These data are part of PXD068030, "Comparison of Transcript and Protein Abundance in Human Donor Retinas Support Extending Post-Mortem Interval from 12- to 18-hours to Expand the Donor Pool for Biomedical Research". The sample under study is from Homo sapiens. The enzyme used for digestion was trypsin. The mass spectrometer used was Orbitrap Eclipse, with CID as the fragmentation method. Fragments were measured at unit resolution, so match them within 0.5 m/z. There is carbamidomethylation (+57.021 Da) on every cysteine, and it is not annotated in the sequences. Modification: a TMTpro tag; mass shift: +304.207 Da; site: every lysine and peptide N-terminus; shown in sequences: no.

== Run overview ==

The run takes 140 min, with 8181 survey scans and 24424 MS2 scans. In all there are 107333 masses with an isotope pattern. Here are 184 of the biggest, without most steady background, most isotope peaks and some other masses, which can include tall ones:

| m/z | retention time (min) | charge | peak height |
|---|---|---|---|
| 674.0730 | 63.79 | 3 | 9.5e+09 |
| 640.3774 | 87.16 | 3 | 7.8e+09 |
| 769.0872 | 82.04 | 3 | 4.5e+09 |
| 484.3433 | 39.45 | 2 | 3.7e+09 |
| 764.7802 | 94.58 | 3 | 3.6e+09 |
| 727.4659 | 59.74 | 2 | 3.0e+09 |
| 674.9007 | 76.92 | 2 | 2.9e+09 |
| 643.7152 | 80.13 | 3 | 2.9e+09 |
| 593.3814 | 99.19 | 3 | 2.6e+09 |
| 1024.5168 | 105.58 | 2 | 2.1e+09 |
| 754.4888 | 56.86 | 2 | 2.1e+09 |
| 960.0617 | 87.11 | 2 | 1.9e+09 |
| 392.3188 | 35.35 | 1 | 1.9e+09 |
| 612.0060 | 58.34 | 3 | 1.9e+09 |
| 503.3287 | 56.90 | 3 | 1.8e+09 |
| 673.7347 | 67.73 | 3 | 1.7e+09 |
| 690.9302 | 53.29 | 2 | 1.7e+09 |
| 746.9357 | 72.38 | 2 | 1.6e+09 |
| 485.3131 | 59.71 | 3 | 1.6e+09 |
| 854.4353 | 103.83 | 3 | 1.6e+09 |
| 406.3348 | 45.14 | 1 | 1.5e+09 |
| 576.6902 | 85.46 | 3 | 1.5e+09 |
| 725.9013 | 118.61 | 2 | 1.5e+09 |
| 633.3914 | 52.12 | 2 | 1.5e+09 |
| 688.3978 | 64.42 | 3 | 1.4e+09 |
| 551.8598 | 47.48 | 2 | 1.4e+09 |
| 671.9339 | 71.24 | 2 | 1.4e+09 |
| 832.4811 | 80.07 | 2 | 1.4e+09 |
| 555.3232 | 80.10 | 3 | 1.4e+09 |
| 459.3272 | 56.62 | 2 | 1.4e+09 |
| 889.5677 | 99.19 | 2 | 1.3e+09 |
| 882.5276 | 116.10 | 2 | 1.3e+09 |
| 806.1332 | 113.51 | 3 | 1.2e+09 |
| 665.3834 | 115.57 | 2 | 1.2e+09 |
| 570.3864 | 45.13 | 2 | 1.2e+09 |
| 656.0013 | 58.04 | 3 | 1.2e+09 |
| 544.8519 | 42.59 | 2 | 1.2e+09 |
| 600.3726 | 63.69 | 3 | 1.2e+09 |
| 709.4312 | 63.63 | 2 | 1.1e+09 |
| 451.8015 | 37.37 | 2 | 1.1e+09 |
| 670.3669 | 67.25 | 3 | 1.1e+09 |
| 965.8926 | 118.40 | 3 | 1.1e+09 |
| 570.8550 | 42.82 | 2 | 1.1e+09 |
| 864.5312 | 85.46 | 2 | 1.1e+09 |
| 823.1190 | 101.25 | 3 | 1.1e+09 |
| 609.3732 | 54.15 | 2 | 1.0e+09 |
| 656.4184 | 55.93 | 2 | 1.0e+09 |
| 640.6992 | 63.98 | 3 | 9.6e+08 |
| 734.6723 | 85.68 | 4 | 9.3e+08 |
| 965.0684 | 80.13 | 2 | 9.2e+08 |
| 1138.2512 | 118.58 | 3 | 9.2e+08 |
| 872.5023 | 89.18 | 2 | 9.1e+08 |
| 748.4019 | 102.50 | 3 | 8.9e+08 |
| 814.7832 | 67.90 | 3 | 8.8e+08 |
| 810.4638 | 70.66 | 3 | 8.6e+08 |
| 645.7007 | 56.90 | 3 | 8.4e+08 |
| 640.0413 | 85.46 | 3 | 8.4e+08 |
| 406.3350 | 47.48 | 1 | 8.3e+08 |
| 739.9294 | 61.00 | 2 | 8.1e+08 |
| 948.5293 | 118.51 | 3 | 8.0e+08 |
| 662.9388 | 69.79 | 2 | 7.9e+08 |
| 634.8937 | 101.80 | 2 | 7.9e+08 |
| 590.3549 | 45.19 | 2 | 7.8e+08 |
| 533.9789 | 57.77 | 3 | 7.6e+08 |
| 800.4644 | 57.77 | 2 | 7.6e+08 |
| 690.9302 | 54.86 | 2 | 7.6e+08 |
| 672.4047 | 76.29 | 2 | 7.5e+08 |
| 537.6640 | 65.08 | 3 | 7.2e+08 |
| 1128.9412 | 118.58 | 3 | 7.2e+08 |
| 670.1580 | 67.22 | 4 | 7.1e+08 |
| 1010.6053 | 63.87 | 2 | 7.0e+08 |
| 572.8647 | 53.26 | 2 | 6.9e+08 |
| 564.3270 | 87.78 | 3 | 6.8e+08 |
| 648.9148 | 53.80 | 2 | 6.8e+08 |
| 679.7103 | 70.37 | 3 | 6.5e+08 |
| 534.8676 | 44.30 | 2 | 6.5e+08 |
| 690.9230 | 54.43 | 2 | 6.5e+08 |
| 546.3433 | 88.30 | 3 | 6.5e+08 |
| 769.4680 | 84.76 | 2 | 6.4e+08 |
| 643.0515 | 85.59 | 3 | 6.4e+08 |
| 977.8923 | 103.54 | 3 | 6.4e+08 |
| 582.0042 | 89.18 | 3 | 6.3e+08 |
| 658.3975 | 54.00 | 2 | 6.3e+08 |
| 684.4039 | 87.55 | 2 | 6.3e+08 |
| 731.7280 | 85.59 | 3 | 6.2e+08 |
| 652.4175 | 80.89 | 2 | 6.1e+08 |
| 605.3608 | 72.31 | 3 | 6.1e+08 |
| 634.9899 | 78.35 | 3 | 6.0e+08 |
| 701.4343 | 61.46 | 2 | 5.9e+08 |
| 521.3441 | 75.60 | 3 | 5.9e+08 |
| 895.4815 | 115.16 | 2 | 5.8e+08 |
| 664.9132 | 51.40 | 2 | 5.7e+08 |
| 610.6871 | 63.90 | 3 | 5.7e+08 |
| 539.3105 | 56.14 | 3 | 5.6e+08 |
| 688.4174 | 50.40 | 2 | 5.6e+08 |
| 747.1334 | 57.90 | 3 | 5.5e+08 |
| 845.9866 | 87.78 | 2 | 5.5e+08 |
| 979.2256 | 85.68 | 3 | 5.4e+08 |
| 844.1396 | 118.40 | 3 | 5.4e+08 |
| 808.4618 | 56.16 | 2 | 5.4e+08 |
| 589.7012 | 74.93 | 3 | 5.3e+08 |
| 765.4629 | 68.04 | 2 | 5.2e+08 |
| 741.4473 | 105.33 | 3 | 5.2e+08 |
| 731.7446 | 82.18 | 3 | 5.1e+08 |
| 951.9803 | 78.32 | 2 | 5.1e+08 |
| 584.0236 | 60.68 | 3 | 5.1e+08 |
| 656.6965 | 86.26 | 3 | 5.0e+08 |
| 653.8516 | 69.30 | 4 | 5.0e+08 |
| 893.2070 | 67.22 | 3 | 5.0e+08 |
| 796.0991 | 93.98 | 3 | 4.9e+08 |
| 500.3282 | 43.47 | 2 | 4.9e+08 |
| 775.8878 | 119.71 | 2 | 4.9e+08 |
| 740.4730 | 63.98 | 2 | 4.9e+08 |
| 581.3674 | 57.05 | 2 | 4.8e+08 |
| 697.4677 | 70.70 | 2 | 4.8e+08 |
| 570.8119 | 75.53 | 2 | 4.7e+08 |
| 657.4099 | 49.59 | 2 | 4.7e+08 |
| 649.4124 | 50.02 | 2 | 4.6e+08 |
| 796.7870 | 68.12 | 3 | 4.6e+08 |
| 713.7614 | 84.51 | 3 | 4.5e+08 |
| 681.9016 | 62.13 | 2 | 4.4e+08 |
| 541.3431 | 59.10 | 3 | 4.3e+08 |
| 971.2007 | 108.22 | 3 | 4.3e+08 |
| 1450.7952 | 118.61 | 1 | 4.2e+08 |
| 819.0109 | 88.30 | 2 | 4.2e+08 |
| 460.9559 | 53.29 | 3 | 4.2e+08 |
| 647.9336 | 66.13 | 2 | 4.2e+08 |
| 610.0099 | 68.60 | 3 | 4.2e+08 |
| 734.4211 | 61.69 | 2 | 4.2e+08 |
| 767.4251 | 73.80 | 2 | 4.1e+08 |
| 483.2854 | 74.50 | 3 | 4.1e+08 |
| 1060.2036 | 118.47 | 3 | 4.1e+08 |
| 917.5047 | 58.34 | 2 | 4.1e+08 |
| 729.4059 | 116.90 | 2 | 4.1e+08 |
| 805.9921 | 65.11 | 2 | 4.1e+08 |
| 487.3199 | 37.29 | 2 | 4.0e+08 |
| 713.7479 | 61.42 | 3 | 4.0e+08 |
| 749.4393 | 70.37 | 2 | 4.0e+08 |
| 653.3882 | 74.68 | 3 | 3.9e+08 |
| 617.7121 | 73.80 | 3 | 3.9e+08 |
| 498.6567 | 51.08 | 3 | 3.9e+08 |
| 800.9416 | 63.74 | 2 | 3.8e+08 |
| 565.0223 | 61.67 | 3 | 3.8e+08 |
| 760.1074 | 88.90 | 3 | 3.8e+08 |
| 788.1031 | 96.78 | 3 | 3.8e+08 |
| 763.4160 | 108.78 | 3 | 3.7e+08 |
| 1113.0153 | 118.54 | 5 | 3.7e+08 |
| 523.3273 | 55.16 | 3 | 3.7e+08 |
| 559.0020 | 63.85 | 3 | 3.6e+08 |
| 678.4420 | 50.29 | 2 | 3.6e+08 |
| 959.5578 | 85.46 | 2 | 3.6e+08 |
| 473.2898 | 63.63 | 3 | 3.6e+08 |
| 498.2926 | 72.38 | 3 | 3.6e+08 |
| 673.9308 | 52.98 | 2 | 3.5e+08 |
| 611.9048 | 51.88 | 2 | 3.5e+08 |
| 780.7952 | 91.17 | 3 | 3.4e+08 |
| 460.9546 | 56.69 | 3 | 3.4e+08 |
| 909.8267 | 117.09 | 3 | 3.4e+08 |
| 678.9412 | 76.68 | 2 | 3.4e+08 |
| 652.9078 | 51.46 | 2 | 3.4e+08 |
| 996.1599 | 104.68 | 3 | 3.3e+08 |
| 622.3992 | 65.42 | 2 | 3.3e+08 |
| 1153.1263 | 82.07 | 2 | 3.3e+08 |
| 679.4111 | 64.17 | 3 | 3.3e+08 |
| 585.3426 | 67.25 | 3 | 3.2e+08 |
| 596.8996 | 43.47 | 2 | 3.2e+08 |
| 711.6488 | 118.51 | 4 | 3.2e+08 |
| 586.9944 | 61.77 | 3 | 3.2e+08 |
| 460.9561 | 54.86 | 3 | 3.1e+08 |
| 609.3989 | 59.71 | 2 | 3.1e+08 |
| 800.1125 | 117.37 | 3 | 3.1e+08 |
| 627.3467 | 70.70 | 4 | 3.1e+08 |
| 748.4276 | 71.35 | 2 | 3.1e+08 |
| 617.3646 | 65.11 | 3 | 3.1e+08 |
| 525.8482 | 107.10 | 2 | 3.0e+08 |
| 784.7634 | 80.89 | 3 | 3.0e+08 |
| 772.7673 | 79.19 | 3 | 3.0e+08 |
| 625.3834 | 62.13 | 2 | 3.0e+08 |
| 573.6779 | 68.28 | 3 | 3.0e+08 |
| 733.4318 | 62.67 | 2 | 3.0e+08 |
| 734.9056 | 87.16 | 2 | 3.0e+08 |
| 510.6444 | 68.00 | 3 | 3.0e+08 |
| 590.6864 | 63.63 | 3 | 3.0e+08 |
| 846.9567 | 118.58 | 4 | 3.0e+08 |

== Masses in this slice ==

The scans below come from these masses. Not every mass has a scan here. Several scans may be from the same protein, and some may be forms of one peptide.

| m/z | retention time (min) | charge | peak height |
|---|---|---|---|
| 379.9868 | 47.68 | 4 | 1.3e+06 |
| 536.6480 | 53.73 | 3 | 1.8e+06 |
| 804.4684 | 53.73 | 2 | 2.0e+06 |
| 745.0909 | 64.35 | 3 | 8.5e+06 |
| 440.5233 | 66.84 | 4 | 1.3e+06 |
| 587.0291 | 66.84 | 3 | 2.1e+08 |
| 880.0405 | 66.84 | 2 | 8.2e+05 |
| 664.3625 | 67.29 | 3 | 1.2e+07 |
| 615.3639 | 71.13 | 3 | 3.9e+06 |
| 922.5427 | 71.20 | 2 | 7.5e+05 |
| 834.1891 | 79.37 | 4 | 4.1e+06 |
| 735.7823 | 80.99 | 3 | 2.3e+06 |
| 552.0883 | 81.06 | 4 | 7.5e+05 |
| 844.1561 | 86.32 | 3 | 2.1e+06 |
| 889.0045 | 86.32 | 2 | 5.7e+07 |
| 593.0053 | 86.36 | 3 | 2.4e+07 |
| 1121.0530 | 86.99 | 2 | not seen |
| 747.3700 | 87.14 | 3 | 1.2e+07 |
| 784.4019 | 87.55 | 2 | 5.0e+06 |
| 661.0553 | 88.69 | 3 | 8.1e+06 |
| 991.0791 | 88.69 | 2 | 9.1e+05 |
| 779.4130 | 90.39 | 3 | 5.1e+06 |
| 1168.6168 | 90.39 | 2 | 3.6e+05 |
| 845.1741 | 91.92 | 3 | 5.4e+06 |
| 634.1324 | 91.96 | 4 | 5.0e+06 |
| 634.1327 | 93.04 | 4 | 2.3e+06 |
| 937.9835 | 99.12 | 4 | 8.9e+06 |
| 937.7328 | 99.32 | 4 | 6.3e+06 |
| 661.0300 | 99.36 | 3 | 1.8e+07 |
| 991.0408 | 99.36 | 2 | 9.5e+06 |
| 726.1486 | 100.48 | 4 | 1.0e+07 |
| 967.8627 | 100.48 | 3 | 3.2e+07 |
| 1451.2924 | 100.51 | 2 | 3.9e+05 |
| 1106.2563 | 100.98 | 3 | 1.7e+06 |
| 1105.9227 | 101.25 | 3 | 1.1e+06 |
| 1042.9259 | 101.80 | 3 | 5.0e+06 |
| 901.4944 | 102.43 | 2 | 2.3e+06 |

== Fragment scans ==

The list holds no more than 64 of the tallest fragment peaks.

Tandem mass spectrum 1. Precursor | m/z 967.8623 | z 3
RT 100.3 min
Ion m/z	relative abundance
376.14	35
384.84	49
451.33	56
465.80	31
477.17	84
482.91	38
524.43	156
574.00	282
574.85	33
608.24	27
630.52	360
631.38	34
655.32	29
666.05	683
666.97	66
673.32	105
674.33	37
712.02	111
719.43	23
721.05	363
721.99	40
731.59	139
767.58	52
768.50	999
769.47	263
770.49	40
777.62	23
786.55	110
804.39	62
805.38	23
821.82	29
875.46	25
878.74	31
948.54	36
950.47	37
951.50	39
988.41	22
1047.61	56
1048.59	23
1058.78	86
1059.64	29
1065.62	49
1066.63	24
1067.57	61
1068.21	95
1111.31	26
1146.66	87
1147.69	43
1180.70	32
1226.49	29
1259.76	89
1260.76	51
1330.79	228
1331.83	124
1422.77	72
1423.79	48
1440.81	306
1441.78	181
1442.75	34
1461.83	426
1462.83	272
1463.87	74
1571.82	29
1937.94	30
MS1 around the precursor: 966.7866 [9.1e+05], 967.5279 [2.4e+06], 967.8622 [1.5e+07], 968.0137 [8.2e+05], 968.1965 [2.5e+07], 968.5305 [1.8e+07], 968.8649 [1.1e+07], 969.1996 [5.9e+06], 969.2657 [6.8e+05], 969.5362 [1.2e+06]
Plausible peptides:
1. WLDTQVVLAMPYDTPVPGYK (prob. 99%)
Protein: Glycogen phosphorylase, brain form (PYGB, P11216)
What each peak is: y4++ = 384.84; y1+ = 451.33; y6++ = 482.91; b6++ or y7-H2O++ = 524.43; b7++ = 574.00; b8++ = 630.52; b9++ = 666.05; y10-H2O++ = 712.02; b3+ = 719.43; y10++ = 721.05; b10++ = 731.59; y4+ = 768.50; y4+ M+1 = 769.47; y11-H2O++ = 777.62; y11++ = 786.55; y12++ = 821.82; y13++ = 878.74; b5+ = 948.54; b16-H2O++ = 1058.78; y7+ = 1065.62; y7+ M+1 = 1066.63; b16++ = 1067.57; b7+ = 1146.66; b7+ M+1 = 1147.69; y8+ = 1180.70; b8+ = 1259.76; b8+ M+1 = 1260.76; b9+ = 1330.79; b9+ M+1 = 1331.83; y10-H2O+ = 1422.77; y10+ = 1440.81; y10+ M+1 = 1441.78; b10+ = 1461.83; b10+ M+1 = 1462.83; y11+ = 1571.82; b14+ = 1937.94

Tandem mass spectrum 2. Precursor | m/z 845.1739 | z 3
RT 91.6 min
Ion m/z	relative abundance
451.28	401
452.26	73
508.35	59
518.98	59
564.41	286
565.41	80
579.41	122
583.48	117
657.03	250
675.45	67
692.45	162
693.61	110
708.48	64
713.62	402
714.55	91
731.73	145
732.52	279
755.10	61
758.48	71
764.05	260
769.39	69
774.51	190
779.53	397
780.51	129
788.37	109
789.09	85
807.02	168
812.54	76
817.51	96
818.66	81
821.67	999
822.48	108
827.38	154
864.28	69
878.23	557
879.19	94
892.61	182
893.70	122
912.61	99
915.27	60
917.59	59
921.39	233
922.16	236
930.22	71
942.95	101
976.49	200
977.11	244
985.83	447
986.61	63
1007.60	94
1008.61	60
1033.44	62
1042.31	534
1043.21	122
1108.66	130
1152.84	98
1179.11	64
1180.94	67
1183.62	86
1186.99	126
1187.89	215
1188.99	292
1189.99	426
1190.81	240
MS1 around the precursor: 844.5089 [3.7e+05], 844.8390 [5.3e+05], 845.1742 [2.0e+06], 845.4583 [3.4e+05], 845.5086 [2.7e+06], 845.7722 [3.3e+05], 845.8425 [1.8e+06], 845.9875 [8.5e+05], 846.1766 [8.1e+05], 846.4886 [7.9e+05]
Plausible peptides:
1. KIGEEFLTDLSQLK (prob. 99%)
Protein: Glycogen phosphorylase, brain form (PYGB, P11216)
What each peak is: y1+ = 451.28; y1+ M+1 = 452.26; b4++ = 518.98; y2+ = 564.41; y2+ M+1 = 565.41; b5++ = 583.48; b6++ = 657.03; y3-NH3+ = 675.45; y3+ = 692.45; b7++ = 713.62; b8-H2O++ = 755.10; b8++ = 764.05; y4+ = 779.53; y4+ M+1 = 780.51; b9-H2O++ = 812.54; b9++ = 821.67; b10++ = 878.23; y5+ = 892.61; y5+ M+1 = 893.70; b11-H2O++ = 912.61; b11++ = 921.39; b12++ = 985.83; y6+ = 1007.60; y6+ M+1 = 1008.61; b13++ = 1042.31; y7+ = 1108.66

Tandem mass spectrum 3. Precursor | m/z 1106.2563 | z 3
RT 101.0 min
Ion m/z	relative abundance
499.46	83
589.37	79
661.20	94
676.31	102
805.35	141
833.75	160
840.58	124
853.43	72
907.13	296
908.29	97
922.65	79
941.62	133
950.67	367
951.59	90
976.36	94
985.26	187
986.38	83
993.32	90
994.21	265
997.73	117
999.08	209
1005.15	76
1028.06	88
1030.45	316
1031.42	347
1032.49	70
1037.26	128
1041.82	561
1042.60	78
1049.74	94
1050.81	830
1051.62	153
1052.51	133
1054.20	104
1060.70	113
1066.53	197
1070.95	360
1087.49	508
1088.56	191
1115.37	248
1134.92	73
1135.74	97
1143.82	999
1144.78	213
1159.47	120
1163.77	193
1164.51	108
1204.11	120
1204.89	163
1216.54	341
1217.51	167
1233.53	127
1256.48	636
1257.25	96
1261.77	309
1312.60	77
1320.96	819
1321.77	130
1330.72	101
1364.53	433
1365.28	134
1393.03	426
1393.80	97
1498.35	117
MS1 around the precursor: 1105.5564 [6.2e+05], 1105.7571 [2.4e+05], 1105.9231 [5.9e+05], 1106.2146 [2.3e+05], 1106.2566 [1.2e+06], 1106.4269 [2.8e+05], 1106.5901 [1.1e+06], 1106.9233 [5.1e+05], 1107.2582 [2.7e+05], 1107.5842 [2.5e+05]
Plausible peptides:
1. FLKPLIDTEFSSIEGPGAESGPIDST via the M+1 peak (prob. 99%)
Protein: Cyclic nucleotide-gated channel alpha-1 (CNGA1, P29973)
What each peak is: b3++ = 499.46; y6+ = 589.37; b6++ = 661.20; y7+ = 676.31; y8+ = 805.35; b9++ = 833.75; b10++ = 907.13; b11++ = 950.67; b12++ = 994.21; b3+ = 997.73; y11+ = 1030.45; b13-H2O++ = 1041.82; b13++ = 1050.81; y12+ = 1087.49; y12+ M+1 = 1088.56; b14++ = 1115.37; b15-H2O++ = 1134.92; b15++ = 1143.82; y13+ = 1216.54; y13+ M+1 = 1217.51; b18++ = 1256.48; b6+ or b19++ = 1320.96; b20++ = 1364.53; b21++ = 1393.03

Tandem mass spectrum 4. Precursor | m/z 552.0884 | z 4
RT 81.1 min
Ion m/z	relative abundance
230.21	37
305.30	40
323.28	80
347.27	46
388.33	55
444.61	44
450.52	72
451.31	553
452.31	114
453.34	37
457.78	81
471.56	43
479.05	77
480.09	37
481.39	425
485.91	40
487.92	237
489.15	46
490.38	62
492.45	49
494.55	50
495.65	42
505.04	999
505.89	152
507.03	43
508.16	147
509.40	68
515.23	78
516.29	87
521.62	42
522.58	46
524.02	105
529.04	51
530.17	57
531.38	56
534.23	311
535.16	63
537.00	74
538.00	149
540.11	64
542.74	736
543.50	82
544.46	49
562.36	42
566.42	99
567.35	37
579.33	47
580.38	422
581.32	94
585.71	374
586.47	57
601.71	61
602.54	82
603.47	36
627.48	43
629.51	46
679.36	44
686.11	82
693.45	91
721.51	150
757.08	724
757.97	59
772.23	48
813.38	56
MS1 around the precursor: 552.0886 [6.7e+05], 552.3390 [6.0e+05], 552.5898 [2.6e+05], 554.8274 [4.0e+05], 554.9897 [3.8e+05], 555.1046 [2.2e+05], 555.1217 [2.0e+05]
Plausible peptides:
1. YKDEILAALEK (prob. 99%)
Protein: Plexin-A1 (PLXNA1, Q9UIW2)
What each peak is: y1+ = 451.31; y1+ M+1 = 452.31; y2-H2O+ = 562.36; y2+ = 580.38; y2+ M+1 = 581.32; b6++ = 686.11; y3+ = 693.45; b7++ = 721.51; b8++ = 757.08

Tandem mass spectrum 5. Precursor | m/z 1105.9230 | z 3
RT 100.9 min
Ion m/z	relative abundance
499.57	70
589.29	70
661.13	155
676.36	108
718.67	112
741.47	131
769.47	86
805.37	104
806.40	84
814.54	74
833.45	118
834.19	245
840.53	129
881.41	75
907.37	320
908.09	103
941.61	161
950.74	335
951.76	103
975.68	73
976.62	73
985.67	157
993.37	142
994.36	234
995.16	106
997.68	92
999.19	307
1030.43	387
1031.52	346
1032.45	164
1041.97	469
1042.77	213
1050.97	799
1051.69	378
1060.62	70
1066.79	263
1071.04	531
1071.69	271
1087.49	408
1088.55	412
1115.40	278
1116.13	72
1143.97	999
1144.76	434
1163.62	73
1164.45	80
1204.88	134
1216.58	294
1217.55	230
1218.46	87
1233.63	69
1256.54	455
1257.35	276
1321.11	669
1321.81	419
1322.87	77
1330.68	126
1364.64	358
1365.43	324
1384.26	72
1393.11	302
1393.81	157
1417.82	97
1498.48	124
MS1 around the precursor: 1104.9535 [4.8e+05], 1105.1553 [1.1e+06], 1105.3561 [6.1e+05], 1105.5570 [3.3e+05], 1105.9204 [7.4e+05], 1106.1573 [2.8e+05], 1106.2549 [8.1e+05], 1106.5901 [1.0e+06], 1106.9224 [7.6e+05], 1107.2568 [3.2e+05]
Plausible peptides:
1. FLKPLIDTEFSSIEGPGAESGPIDST (prob. 99%)
Protein: Cyclic nucleotide-gated channel alpha-1 (CNGA1, P29973)
What each peak is: b3++ = 499.57; y6+ = 589.29; b6++ = 661.13; y7+ = 676.36; b7++ = 718.67; b8++ = 769.47; y8+ = 805.37; b9++ = 833.45; y18-H2O++ = 881.41; b10++ = 907.37; b11++ = 950.74; b12++ = 994.36; b3+ = 997.68; y11+ = 1030.43; b13++ = 1050.97; a4+ = 1066.79; y12+ = 1087.49; b14++ = 1115.40; b15++ = 1143.97; y13+ = 1216.58; y13+ M+1 = 1217.55; b18++ = 1256.54; b19++ or b6+ = 1321.11; b20++ = 1364.64; b21++ = 1393.11; b7-H2O+ = 1417.82

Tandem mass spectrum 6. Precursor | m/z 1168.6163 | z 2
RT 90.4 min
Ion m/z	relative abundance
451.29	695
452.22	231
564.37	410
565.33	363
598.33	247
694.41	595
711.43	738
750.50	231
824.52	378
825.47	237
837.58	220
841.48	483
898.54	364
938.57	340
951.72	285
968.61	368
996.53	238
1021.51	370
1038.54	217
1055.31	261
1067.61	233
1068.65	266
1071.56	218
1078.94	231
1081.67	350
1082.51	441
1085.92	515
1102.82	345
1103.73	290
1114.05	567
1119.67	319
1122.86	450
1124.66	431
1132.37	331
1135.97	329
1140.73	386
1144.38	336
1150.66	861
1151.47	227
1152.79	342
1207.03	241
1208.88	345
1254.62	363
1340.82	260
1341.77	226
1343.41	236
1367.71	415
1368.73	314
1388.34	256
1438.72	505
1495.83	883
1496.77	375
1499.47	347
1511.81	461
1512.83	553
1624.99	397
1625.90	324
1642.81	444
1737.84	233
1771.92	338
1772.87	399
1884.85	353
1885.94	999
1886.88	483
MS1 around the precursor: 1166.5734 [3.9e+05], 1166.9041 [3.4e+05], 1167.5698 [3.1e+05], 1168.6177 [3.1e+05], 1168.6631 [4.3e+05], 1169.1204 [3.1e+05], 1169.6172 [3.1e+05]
Plausible peptides:
1. FLEFGPENCTSWIK (prob. 99%)
Protein: Crooked neck-like protein 1 (CRNKL1, Q9BZJ0)
What each peak is: y1+ = 451.29; y2+ = 564.37; b3+ = 694.41; y3+ = 750.50; y4+ = 837.58; b4+ = 841.48; b5+ = 898.54; y5+ = 938.57; b7+ = 1124.66; y9+ = 1438.72; y10+ = 1495.83; y10+ M+1 = 1496.77; y11+ = 1642.81; y12+ = 1771.92; y13+ = 1884.85; b13+ = 1885.94; b13+ M+1 = 1886.88

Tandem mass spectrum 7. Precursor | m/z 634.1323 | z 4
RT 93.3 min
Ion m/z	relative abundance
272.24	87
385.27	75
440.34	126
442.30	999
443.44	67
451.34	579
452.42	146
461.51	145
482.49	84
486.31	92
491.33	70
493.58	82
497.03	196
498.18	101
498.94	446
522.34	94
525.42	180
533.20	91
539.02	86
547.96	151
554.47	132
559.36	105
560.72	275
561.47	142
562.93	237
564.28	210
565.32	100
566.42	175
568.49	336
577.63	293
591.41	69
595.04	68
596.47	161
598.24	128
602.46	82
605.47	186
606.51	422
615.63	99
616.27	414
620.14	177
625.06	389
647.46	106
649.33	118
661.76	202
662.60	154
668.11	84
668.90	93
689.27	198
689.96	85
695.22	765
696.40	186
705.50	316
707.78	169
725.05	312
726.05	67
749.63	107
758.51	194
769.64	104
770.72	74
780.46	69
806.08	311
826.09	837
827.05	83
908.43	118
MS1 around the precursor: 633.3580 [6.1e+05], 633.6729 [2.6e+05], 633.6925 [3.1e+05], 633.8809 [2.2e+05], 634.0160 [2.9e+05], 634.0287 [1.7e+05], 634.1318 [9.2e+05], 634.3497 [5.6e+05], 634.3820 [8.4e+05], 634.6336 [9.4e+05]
Plausible peptides:
1. IGEEFLTDLSQLKK (prob. 99%)
Protein: Glycogen phosphorylase, brain form (PYGB, P11216)
What each peak is: y2++ = 442.30; y1+ = 451.34; y1+ M+1 = 452.42; y3++ = 498.94; b7++ = 547.96; b8++ = 605.47; y5++ = 606.51; b10++ = 705.50; b11++ = 769.64; b12++ = 826.09

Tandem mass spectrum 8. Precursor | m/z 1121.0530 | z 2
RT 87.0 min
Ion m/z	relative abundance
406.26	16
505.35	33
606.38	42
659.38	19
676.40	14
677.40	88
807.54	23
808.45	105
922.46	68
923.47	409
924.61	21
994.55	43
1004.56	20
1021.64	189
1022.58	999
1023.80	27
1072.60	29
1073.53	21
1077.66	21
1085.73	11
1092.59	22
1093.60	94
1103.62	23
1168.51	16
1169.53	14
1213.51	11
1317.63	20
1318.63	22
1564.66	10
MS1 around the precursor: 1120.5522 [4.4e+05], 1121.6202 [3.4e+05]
Plausible peptides:
1. MLQMDMNPSSWLAQQR via the M+1 peak (prob. 85%)
Protein: Guanylyl cyclase-activating protein 2 (GUCA1B, Q9UMX6)
What each peak is: b3-H2O+ = 659.38; b3+ = 677.40; b4+ = 808.45; b5+ = 923.47; b5+ M+1 = 924.61; y9+ = 1072.60; y9+ M+1 = 1073.53; y11+ = 1317.63

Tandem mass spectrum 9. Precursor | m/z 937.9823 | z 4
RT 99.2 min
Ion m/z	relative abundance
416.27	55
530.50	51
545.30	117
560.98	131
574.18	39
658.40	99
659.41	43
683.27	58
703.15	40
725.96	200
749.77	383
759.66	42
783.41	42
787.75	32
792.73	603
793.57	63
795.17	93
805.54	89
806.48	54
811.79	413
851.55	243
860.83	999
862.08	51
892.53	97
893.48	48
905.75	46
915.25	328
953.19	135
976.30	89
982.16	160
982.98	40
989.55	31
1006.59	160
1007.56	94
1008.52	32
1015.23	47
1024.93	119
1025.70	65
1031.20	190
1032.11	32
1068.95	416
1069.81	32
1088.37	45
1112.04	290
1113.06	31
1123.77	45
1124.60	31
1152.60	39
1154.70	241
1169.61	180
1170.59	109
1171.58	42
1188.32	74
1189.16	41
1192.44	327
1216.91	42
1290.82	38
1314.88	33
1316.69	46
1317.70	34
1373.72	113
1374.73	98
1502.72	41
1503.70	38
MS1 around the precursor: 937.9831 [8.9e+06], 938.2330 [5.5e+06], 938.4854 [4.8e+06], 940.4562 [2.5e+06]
Plausible peptides:
1. GNKPDFHLAMPTEQAEGFYNSFLEQLR via the M+1 peak (prob. 75%)
2. GN(+0.98)KPDFHLAMPTEQAEGFYNSFLEQLR (prob. 10%)
The 1 Da shift has two readings: isotope or deamidation.
Protein: D-aminoacyl-tRNA deacylase 1 (DTD1, Q8TEA8), if the peptide is right
What each peak is (top candidate): y3+ = 416.27; y4+ = 545.30; b5++ = 560.98; y5+ = 658.40; y5+ M+1 = 659.41; b14+++ = 725.96; b15+++ = 749.77; b8++ = 759.66; b16+++ = 792.73; b9++ = 795.17; y6+ = 805.54; y6+ M+1 = 806.48; b17+++ = 811.79; y14++ = 851.55; b18+++ or b10++ = 860.83; y7+ = 892.53; y7+ M+1 = 893.48; y23+++ or b19+++ = 915.25; b20+++ = 953.19; b21+++ = 982.16; y8-NH3+ = 989.55; y8+ = 1006.59; y8+ M+1 = 1007.56; b22+++ = 1031.20; b23+++ = 1068.95; y9-NH3+ = 1152.60; y9+ = 1169.61; y9+ M+1 = 1170.59; b16++ = 1188.32; y22++ = 1314.88; y10+ = 1316.69; y10+ M+1 = 1317.70; y11+ = 1373.72; y11+ M+1 = 1374.73; y12+ = 1502.72; y12+ M+1 = 1503.70

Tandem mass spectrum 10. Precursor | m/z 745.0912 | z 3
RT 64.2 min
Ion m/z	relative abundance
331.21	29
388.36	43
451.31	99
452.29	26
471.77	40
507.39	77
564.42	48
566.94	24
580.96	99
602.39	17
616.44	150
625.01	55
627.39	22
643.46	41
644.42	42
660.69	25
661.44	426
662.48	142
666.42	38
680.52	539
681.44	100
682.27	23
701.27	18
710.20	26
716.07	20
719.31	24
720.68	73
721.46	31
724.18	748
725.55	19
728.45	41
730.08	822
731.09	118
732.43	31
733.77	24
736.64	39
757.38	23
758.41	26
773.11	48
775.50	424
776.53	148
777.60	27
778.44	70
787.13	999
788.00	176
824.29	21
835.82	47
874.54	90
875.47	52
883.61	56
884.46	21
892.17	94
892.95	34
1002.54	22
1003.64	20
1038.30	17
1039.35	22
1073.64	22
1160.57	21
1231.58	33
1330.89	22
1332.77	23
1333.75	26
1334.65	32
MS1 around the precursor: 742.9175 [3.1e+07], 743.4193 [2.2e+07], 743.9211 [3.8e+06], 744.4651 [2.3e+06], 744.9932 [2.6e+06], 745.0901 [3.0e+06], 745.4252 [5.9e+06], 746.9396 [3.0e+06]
Plausible peptides:
1. GQHLSDAFAQVNPLK (prob. 99%)
Protein: Glutathione S-transferase theta-1 (GSTT1, P30711)
What each peak is: y3++ = 331.21; y4++ = 388.36; y1+ = 451.31; y1+ M+1 = 452.29; b6++ = 471.77; b7++ = 507.39; y2+ = 564.42; b8++ = 580.96; b9++ = 616.44; b3+ = 627.39; y3-H2O+ = 643.46; y3-NH3+ = 644.42; y3+ = 661.44; y3+ M+1 = 662.48; b10++ = 680.52; b11++ = 730.08; y4-NH3+ = 758.41; y4+ = 775.50; y4+ M+1 = 776.53; b12++ = 787.13; y5+ = 874.54; y5+ M+1 = 875.47; b14++ = 892.17; y6+ = 1002.54; y7+ = 1073.64; b8+ = 1160.57; b9+ = 1231.58

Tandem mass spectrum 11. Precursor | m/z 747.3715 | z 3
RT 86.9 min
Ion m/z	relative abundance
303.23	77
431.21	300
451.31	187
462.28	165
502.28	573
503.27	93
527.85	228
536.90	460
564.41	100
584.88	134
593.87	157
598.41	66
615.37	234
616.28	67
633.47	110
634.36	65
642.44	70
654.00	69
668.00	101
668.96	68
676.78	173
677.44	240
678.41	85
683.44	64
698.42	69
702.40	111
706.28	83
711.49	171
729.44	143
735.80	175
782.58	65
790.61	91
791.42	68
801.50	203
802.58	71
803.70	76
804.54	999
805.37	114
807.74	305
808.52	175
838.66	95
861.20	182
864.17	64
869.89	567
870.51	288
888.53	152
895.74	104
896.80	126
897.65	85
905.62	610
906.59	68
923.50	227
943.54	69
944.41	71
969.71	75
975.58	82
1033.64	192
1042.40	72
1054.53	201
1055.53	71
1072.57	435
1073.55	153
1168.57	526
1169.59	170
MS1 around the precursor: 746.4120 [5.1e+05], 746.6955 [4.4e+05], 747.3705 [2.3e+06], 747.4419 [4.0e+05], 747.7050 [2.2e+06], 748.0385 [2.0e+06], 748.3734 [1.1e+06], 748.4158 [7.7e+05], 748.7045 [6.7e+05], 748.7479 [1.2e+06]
Plausible peptides:
1. MLQMDMNPSSWLAQQR (prob. 99%)
Protein: Guanylyl cyclase-activating protein 2 (GUCA1B, Q9UMX6)
What each peak is: y2+ = 303.23; y3+ = 431.21; y4+ = 502.28; y4+ M+1 = 503.27; y9-H2O++ or b6++ = 527.85; y9++ = 536.90; y10-H2O++ or b7++ = 584.88; y10++ = 593.87; y5-NH3+ = 598.41; y5+ = 615.37; y5+ M+1 = 616.28; b8++ = 633.47; b9-H2O++ = 668.00; b9++ = 676.78; b3+ = 677.44; b3+ M+1 = 678.41; b10-H2O++ = 711.49; y13++ = 782.58; y6+ = 801.50; y6+ M+1 = 802.58; b11-H2O++ = 804.54; b12++ = 869.89; y7+ = 888.53; b13++ = 905.62; b5+ = 923.50; b14++ = 969.71; y8+ = 975.58; b15++ = 1033.64; b6+ = 1054.53; y9+ = 1072.57; y9+ M+1 = 1073.55; b7+ = 1168.57; b7+ M+1 = 1169.59

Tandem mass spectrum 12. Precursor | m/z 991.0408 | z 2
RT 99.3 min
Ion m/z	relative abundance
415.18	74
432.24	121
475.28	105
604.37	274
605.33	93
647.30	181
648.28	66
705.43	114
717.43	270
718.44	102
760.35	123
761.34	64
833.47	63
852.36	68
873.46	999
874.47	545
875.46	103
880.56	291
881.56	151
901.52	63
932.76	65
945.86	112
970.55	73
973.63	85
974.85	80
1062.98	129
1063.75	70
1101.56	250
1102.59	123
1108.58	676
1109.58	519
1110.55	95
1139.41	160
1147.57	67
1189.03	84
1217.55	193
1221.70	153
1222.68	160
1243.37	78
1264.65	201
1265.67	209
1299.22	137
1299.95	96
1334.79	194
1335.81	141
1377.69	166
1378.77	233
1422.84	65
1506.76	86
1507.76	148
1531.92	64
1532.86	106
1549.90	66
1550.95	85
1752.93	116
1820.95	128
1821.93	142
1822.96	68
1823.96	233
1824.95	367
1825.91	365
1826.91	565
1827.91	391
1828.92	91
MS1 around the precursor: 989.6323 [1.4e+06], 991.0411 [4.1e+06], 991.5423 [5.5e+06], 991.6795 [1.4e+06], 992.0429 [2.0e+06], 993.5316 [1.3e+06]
Plausible peptides:
1. GLELYLDLLSQPCR (prob. 99%)
Protein: Glutathione S-transferase theta-1 (GSTT1, P30711)
What each peak is: y3-NH3+ = 415.18; y3+ = 432.24; b2+ = 475.28; b3+ = 604.37; b3+ M+1 = 605.33; y5+ = 647.30; y5+ M+1 = 648.28; b4+ = 717.43; b4+ M+1 = 718.44; y6+ = 760.35; y6+ M+1 = 761.34; y7+ = 873.46; y7+ M+1 = 874.47; b5+ = 880.56; b5+ M+1 = 881.56; y8-H2O+ = 970.55; y9+ = 1101.56; y9+ M+1 = 1102.59; b7+ = 1108.58; b7+ M+1 = 1109.58; b8+ = 1221.70; y10+ = 1264.65; b9+ = 1334.79; b9+ M+1 = 1335.81; y11+ = 1377.69; y12+ = 1506.76; b11-H2O+ = 1531.92; b11-NH3+ = 1532.86; b11+ = 1549.90

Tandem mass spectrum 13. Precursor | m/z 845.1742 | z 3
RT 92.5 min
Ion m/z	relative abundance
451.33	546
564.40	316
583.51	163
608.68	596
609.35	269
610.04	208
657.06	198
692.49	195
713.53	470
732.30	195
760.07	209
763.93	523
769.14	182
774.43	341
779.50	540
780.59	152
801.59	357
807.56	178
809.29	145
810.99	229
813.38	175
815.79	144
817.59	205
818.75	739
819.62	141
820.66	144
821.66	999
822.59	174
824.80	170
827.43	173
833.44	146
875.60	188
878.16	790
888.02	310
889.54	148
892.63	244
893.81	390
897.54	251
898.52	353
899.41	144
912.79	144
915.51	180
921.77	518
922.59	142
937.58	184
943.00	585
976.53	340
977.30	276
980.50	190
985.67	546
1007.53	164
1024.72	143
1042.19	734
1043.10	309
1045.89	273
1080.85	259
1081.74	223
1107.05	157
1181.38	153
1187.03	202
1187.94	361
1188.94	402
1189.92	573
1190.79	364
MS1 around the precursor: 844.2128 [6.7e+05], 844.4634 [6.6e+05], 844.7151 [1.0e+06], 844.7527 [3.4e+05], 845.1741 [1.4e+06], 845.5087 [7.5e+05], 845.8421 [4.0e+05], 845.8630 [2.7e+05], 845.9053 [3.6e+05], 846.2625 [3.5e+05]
The same precursor as scan 2. Shared peaks include that scan's b12++, b13++, y1+, y2+, y3+, y4+, y5+ and y6+.
Plausible peptides:
1. KIGEEFLTDLSQLK (prob. 99%)
Protein: Glycogen phosphorylase, brain form (PYGB, P11216)
What each peak is: y1+ = 451.33; y2+ = 564.40; b5++ = 583.51; b6++ = 657.06; y3+ = 692.49; b7++ = 713.53; b8++ = 763.93; y4+ = 779.50; y4+ M+1 = 780.59; b9++ = 821.66; y5-NH3+ = 875.60; b10++ = 878.16; b3-H2O+ = 889.54; y5+ = 892.63; b11++ = 921.77; b12++ = 985.67; y6+ = 1007.53; b13++ = 1042.19

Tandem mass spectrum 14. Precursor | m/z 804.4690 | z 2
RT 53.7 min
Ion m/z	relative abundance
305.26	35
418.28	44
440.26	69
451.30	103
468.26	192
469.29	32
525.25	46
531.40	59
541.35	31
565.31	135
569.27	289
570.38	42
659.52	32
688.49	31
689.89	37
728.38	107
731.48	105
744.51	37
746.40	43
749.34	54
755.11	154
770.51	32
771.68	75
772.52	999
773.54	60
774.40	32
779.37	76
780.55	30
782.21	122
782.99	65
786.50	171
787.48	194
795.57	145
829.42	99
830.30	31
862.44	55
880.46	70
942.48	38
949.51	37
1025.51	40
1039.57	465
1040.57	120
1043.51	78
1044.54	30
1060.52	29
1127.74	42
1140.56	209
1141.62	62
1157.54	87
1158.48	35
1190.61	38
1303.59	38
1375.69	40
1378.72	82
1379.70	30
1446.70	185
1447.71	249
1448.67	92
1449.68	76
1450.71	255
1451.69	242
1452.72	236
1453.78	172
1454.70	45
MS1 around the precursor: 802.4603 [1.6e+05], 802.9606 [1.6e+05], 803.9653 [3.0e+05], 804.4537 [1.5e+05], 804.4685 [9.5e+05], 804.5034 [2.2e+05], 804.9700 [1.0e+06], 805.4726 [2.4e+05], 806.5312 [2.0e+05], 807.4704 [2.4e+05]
Plausible peptides:
1. YTPLTYNK (prob. 99%)
Protein: Sodium- and chloride-dependent GABA transporter 2 (SLC6A13, Q9NSD5)
What each peak is: a1+ = 440.26; y1+ = 451.30; b1+ = 468.26; b1+ M+1 = 469.29; a2+ = 541.35; y2+ = 565.31; b2+ = 569.27; b2+ M+1 = 570.38; y3+ = 728.38; b4+ = 779.37; b4+ M+1 = 780.55; p-H2O++ = 795.57; y4+ = 829.42; y4+ M+1 = 830.30; b5-H2O+ = 862.44; b5+ = 880.46; y5+ = 942.48; b6-H2O+ = 1025.51; y6+ = 1039.57; y6+ M+1 = 1040.57; b6+ = 1043.51; b6+ M+1 = 1044.54; y7+ or b7-NH3+ = 1140.56; b7+ = 1157.54; b7+ M+1 = 1158.48

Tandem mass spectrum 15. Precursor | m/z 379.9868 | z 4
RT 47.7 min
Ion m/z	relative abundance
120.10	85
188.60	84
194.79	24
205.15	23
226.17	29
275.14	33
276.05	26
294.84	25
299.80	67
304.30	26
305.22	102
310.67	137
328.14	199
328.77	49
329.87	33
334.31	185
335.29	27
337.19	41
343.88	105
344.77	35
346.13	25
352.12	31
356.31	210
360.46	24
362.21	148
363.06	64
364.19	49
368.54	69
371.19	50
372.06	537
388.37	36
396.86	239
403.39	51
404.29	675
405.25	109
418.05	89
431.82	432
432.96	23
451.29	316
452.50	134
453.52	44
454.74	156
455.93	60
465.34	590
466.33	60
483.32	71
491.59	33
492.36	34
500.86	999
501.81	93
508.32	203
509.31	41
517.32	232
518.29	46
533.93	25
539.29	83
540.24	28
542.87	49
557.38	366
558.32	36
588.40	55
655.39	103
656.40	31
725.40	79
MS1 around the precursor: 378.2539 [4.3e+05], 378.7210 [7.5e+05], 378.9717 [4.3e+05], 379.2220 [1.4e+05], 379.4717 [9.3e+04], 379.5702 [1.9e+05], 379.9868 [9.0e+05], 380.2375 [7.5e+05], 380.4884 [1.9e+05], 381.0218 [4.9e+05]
Plausible peptides:
1. VLAHHFGK (prob. 99%)
Protein: Hemoglobin subunit beta (HBB, P68871) (or a close relative)
What each peak is: immonium F = 120.10; y5+++ = 310.67; y3++ = 328.14; y6+++ = 334.31; b7+++ = 356.31; y7+++ = 372.06; y4++ = 396.86; b1+ = 404.29; b1+ M+1 = 405.25; b5++ = 431.82; y1+ = 451.29; y5++ = 465.34; y6++ = 500.86; y2+ = 508.32; y2+ M+1 = 509.31; b2+ = 517.32; b2+ M+1 = 518.29; b7++ = 533.93; y7++ = 557.38; b3+ = 588.40; y3+ = 655.39; y3+ M+1 = 656.40; b4+ = 725.40

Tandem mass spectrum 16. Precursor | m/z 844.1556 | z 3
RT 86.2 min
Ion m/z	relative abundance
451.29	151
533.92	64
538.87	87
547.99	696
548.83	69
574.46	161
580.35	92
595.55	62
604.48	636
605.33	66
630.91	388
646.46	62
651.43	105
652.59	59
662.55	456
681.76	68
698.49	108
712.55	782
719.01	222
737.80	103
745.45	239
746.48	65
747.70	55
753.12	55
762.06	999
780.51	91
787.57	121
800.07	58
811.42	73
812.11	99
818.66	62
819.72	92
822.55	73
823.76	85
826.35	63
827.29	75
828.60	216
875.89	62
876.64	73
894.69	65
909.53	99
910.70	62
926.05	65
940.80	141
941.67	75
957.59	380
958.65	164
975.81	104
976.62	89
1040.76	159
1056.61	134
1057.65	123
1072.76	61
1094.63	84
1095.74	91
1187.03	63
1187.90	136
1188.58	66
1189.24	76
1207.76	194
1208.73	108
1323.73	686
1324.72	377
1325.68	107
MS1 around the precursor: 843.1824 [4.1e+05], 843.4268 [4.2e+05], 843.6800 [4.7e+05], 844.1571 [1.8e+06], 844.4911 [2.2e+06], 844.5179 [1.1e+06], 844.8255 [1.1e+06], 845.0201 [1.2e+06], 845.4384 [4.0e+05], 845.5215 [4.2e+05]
Plausible peptides:
1. IGNGVVIHLPGLFEEAEK (prob. 99%)
Protein: Adenylosuccinate synthetase isozyme 2 (ADSS2, P30520) (or a close relative)
What each peak is: y1+ = 451.29; b8++ = 547.99; y2+ = 580.35; b9-H2O++ = 595.55; b9++ = 604.48; b4+ = 646.46; y3+ = 651.43; y9++ = 662.55; y10++ = 719.01; b12++ = 737.80; b5+ = 745.45; b5+ M+1 = 746.48; y4+ = 780.51; y11++ = 787.57; b13++ = 811.42; y5+ = 909.53; y5+ M+1 = 910.70; b15++ = 940.80; b7+ = 957.59; b7+ M+1 = 958.65; b17++ = 1040.76; y6+ = 1056.61; b8+ = 1094.63; b9+ = 1207.76; b9+ M+1 = 1208.73; y9+ = 1323.73; y9+ M+1 = 1324.72

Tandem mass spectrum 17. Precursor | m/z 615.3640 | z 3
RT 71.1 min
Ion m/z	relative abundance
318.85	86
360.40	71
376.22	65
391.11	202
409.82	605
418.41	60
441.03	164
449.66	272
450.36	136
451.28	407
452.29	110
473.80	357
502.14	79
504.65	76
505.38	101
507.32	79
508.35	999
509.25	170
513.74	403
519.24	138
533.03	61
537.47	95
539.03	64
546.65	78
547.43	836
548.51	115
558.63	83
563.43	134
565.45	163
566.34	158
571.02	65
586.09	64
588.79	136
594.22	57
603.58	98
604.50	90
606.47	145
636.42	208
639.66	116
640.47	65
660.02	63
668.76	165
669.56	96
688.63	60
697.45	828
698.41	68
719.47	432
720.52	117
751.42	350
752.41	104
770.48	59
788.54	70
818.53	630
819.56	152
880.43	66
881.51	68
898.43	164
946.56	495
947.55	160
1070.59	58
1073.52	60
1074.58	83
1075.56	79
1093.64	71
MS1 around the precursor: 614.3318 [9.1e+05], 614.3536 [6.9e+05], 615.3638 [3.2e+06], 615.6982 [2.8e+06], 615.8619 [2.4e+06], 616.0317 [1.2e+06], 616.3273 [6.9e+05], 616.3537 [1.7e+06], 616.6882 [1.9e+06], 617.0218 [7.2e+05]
Plausible peptides:
1. TSLLVQFDQGK (prob. 99%)
Protein: Isoform 2 of Ras-related protein Rab-37 (RAB37, Q96AX2-2)
What each peak is: y3++ = 318.85; y4++ = 376.22; b5++ = 409.82; y5++ = 449.66; y1+ = 451.28; y1+ M+1 = 452.29; b6++ = 473.80; y2+ = 508.35; y2+ M+1 = 509.25; y6++ = 513.74; b7++ = 547.43; y7++ = 563.43; b3+ = 606.47; y3+ = 636.42; b9-H2O++ = 660.02; b9++ = 668.76; b10++ = 697.45; b4+ = 719.47; b4+ M+1 = 720.52; y4+ = 751.42; y4+ M+1 = 752.41; b5+ = 818.53; b5+ M+1 = 819.56; y5-H2O+ = 880.43; y5-NH3+ = 881.51; y5+ = 898.43; b6+ = 946.56; b6+ M+1 = 947.55; b7+ = 1093.64

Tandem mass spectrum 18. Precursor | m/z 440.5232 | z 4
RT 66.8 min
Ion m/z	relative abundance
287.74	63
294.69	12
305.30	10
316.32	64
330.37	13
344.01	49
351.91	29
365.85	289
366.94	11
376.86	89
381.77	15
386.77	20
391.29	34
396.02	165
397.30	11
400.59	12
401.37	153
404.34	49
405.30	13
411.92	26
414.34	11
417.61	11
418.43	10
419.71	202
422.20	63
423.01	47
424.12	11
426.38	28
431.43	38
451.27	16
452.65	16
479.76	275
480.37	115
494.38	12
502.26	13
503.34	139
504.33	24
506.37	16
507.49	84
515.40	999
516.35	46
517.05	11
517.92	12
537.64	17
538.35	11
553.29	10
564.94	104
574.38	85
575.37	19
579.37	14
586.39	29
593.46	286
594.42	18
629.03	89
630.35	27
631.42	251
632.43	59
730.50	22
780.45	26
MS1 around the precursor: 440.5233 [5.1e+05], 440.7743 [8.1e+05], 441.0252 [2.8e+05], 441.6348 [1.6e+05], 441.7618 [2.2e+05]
Plausible peptides:
1. VVAGVAN(+0.98)ALAHK (prob. 98%)
Protein: Hemoglobin subunit beta (HBB, P68871) (or a close relative)
What each peak is: b5++ = 365.85; y4++ = 386.77; y9+++ = 396.02; b6++ = 401.37; b1+ = 404.34; b1+ M+1 = 405.30; y10+++ = 419.71; y6++ = 479.76; b2+ = 503.34; b2+ M+1 = 504.33; y7++ = 515.40; y8++ = 564.94; b3+ = 574.38; b3+ M+1 = 575.37; b10++ = 586.39; y9++ = 593.46; y10++ = 629.03; b4+ = 631.42; b4+ M+1 = 632.43; b5+ = 730.50

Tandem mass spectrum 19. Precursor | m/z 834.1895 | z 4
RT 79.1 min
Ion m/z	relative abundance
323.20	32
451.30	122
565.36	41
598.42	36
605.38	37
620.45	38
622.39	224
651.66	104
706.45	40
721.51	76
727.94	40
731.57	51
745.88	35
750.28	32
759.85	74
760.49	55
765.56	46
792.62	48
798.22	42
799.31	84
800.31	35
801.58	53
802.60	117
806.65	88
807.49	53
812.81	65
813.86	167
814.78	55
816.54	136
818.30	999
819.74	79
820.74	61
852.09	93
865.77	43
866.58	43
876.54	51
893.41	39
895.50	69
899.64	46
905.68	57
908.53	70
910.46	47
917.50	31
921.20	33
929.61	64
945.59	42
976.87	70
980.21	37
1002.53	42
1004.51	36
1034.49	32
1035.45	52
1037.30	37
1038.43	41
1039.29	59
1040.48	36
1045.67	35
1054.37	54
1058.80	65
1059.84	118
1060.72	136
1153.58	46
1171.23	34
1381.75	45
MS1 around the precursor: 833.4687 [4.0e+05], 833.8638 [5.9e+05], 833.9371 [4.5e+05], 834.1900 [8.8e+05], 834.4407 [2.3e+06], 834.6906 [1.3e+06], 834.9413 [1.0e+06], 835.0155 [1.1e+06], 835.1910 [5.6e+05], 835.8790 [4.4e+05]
Plausible peptides: unidentified

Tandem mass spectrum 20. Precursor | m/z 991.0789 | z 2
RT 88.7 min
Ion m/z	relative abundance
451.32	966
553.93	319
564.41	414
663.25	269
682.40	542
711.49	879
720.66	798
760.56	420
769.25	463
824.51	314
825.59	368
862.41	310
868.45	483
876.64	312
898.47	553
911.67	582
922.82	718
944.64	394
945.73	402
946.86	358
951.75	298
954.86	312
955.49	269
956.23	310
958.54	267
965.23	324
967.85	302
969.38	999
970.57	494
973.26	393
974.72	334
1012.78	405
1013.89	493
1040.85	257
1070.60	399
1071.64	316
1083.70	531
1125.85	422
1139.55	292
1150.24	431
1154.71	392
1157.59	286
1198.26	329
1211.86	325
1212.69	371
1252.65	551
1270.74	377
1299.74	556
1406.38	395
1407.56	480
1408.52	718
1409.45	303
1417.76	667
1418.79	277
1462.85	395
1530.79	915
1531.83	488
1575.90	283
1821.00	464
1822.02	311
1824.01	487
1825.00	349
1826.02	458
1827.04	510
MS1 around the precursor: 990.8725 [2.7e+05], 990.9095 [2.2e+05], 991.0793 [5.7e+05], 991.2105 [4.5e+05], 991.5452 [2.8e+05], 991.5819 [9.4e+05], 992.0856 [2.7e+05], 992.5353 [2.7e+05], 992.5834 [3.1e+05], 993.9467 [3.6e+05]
Plausible peptides:
1. TLYSEATSLFIK (prob. 99%)
Protein: Acyl-coenzyme A thioesterase THEM4 (THEM4, Q5T1C6)
What each peak is: y1+ = 451.32; y2+ = 564.41; b3+ = 682.40; y3+ = 711.49; y4+ = 824.51; b5+ = 898.47; y5+ = 911.67; y6+ = 1012.78; b7+ = 1070.60; b7+ M+1 = 1071.64; y7+ = 1083.70; b8-H2O+ = 1139.55; b8+ = 1157.59; y8+ = 1212.69; b9-H2O+ = 1252.65; b9+ = 1270.74; y9+ = 1299.74; b10+ = 1417.76; b10+ M+1 = 1418.79; y10+ = 1462.85; b11+ = 1530.79; b11+ M+1 = 1531.83; y11+ = 1575.90

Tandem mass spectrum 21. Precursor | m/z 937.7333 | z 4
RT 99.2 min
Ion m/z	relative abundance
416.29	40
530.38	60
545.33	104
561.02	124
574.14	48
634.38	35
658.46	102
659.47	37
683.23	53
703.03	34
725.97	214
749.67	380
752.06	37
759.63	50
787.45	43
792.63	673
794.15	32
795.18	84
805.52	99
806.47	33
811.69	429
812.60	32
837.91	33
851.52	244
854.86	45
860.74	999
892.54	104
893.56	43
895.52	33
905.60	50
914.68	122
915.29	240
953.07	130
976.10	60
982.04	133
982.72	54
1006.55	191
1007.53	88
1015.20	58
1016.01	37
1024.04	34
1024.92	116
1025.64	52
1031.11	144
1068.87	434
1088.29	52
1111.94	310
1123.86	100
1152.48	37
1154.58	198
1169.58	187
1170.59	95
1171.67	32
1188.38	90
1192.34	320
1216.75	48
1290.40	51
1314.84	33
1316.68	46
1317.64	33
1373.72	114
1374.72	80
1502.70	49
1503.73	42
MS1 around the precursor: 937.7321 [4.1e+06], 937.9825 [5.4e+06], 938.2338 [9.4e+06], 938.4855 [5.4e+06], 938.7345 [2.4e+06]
Plausible peptides:
1. GNKPDFHLAMPTEQAEGFYNSFLEQLR (prob. 99%)
Protein: D-aminoacyl-tRNA deacylase 1 (DTD1, Q8TEA8)
What each peak is: y3+ = 416.29; y4+ = 545.33; b5++ = 561.02; b6++ = 634.38; y5+ = 658.46; y5+ M+1 = 659.47; b7++ = 703.03; b14+++ = 725.97; b15+++ = 749.67; y12++ = 752.06; b8++ = 759.63; b16+++ = 792.63; b9++ = 795.18; y6+ = 805.52; y6+ M+1 = 806.47; b17+++ = 811.69; y14++ = 851.52; b10++ or b18+++ = 860.74; y7+ = 892.54; y7+ M+1 = 893.56; b20+++ = 953.07; b21+++ = 982.04; y8+ = 1006.55; y8+ M+1 = 1007.53; b13++ = 1024.04; b22+++ = 1031.11; b23+++ = 1068.87; b14++ = 1088.29; b24+++ = 1111.94; b15++ = 1123.86; b25+++ = 1154.58; y9+ = 1169.58; y9+ M+1 = 1170.59; b16++ = 1188.38; b26+++ = 1192.34; b17++ = 1216.75; b18++ = 1290.40; y22++ = 1314.84; y10+ = 1316.68; y10+ M+1 = 1317.64; y11+ = 1373.72; y11+ M+1 = 1374.72; y12+ = 1502.70; y12+ M+1 = 1503.73

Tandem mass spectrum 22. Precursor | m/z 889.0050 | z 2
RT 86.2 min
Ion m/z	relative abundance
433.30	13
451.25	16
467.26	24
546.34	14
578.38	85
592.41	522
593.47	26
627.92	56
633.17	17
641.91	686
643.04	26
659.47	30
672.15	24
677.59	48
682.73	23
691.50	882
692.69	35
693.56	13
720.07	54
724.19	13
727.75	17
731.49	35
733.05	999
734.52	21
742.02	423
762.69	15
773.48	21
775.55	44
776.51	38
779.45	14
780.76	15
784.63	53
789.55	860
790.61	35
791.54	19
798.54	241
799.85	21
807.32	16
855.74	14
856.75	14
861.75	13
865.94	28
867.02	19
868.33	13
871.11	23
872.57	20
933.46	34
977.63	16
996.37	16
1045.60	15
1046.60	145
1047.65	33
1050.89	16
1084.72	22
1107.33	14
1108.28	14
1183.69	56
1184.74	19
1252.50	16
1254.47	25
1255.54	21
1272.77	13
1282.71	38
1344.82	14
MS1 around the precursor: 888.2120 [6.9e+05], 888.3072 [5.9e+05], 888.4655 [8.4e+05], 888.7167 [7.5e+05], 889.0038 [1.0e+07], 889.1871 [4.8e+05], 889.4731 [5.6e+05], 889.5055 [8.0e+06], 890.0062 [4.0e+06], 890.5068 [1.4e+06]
Plausible peptides:
1. QLLNCLHVVTLY (prob. 99%)
Protein: Glycogen phosphorylase, brain form (PYGB, P11216)
What each peak is: b7++ = 592.41; b8++ = 641.91; b3+ = 659.47; b9++ = 691.50; y6+ = 731.49; b10-H2O++ = 733.05; b10++ = 742.02; b4+ = 773.48; b11++ = 798.54; b5+ = 933.46; b6+ = 1046.60; b6+ M+1 = 1047.65; b7+ = 1183.69; b7+ M+1 = 1184.74; b8+ = 1282.71

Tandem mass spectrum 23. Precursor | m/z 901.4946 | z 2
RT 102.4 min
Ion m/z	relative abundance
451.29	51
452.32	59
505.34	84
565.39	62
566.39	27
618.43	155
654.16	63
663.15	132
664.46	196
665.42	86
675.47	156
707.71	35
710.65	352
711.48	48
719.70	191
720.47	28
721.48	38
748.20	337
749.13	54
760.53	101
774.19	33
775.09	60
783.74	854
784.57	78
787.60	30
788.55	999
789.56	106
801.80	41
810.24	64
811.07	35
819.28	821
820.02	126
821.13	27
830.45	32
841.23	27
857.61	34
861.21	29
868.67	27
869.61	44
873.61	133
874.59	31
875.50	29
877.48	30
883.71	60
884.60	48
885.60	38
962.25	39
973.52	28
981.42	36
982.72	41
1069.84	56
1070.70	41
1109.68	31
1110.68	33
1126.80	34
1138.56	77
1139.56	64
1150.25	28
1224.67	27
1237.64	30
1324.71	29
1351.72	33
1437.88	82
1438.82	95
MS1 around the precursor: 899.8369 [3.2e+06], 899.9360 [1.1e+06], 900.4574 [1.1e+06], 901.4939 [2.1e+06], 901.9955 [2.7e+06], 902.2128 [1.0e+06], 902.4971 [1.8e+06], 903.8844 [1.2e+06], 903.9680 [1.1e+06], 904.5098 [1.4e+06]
Plausible peptides:
1. FLVGPYQNTIGAAF (prob. 90%)
Protein: Ras-related protein Rab-24 (RAB24, Q969Q5)
What each peak is: b1+ = 452.32; b2+ = 565.39; b2+ M+1 = 566.39; b3+ = 664.46; b3+ M+1 = 665.42; y7-H2O+ = 675.47; b4+ = 721.48; b7+ = 1109.68; y11+ = 1138.56; y11+ M+1 = 1139.56; y12+ = 1237.64; b9+ = 1324.71; b10+ = 1437.88

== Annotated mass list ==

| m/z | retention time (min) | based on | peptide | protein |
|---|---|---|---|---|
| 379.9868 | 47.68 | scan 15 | VLAHHFGK | HBB (or a close relative) |
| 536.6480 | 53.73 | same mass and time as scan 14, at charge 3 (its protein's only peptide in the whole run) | YTPLTYNK | SLC6A13 (rests on one peptide) |
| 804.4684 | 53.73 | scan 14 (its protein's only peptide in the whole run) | YTPLTYNK | SLC6A13 (rests on one peptide) |
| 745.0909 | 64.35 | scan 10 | GQHLSDAFAQVNPLK | GSTT1 |
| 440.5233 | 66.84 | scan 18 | VVAGVAN(+0.98)ALAHK | HBB (or a close relative) |
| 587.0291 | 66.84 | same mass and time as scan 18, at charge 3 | VVAGVAN(+0.98)ALAHK | HBB (or a close relative) |
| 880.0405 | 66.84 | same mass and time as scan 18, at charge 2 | VVAGVAN(+0.98)ALAHK | HBB (or a close relative) |
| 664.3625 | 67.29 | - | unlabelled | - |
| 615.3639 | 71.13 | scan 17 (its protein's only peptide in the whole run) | TSLLVQFDQGK | RAB37 (rests on one peptide) |
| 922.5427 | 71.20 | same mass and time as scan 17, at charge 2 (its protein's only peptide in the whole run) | TSLLVQFDQGK | RAB37 (rests on one peptide) |
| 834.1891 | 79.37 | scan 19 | unlabelled | - |
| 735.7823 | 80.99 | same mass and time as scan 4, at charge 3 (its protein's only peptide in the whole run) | YKDEILAALEK | PLXNA1 (rests on one peptide) |
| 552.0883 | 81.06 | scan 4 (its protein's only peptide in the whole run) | YKDEILAALEK | PLXNA1 (rests on one peptide) |
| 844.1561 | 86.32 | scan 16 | IGNGVVIHLPGLFEEAEK | ADSS2 (or a close relative) |
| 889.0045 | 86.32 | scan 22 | QLLNCLHVVTLY | PYGB |
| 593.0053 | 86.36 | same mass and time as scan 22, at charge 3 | QLLNCLHVVTLY | PYGB |
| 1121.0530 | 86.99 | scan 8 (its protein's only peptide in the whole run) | MLQMDMNPSSWLAQQR via the M+1 peak | GUCA1B (rests on one peptide) |
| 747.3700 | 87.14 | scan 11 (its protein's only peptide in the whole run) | MLQMDMNPSSWLAQQR | GUCA1B (rests on one peptide) |
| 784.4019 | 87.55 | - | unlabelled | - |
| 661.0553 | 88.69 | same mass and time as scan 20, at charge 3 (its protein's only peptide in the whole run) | TLYSEATSLFIK | THEM4 (rests on one peptide) |
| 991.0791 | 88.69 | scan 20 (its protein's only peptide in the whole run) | TLYSEATSLFIK | THEM4 (rests on one peptide) |
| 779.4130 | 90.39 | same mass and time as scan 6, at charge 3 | FLEFGPENCTSWIK | CRNKL1 |
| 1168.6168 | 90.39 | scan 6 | FLEFGPENCTSWIK | CRNKL1 |
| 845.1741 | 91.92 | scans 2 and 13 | KIGEEFLTDLSQLK | PYGB |
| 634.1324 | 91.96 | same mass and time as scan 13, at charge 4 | KIGEEFLTDLSQLK | PYGB |
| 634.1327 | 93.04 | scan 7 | IGEEFLTDLSQLKK | PYGB |
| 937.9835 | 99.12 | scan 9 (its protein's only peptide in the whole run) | GNKPDFHLAMPTEQAEGFYNSFLEQLR via the M+1 peak (uncertain) | DTD1, if the peptide is right (rests on one peptide) |
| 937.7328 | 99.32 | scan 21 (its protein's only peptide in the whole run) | GNKPDFHLAMPTEQAEGFYNSFLEQLR | DTD1 (rests on one peptide) |
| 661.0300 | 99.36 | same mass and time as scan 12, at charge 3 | GLELYLDLLSQPCR | GSTT1 |
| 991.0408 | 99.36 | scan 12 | GLELYLDLLSQPCR | GSTT1 |
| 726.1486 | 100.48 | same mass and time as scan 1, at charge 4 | WLDTQVVLAMPYDTPVPGYK | PYGB |
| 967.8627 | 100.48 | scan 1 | WLDTQVVLAMPYDTPVPGYK | PYGB |
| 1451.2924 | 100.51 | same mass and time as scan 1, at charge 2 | WLDTQVVLAMPYDTPVPGYK | PYGB |
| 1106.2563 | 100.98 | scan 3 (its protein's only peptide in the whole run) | FLKPLIDTEFSSIEGPGAESGPIDST via the M+1 peak | CNGA1 (rests on one peptide) |
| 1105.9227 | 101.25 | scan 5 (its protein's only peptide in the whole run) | FLKPLIDTEFSSIEGPGAESGPIDST | CNGA1 (rests on one peptide) |
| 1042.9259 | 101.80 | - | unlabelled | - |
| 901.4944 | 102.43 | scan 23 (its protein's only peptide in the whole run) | FLVGPYQNTIGAAF | RAB24 (rests on one peptide) |

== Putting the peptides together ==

- Scans 1, 2, 7, 13 and 22: 4 peptides of Glycogen phosphorylase, brain form (PYGB, P11216). These scans cover residues 216-235, 507-521 and 577-588 of its 843 residues.
- Scans 10 and 12: 2 peptides of Glutathione S-transferase theta-1 (GSTT1, P30711). These scans cover residues 2-15 and 38-52 of its 240 residues.
- Scans 15 and 18: 2 peptides of Hemoglobin subunit beta (HBB, P68871). These scans cover residues 114-121 and 134-145 of its 147 residues. 1 of the peptides could also come from a close relative.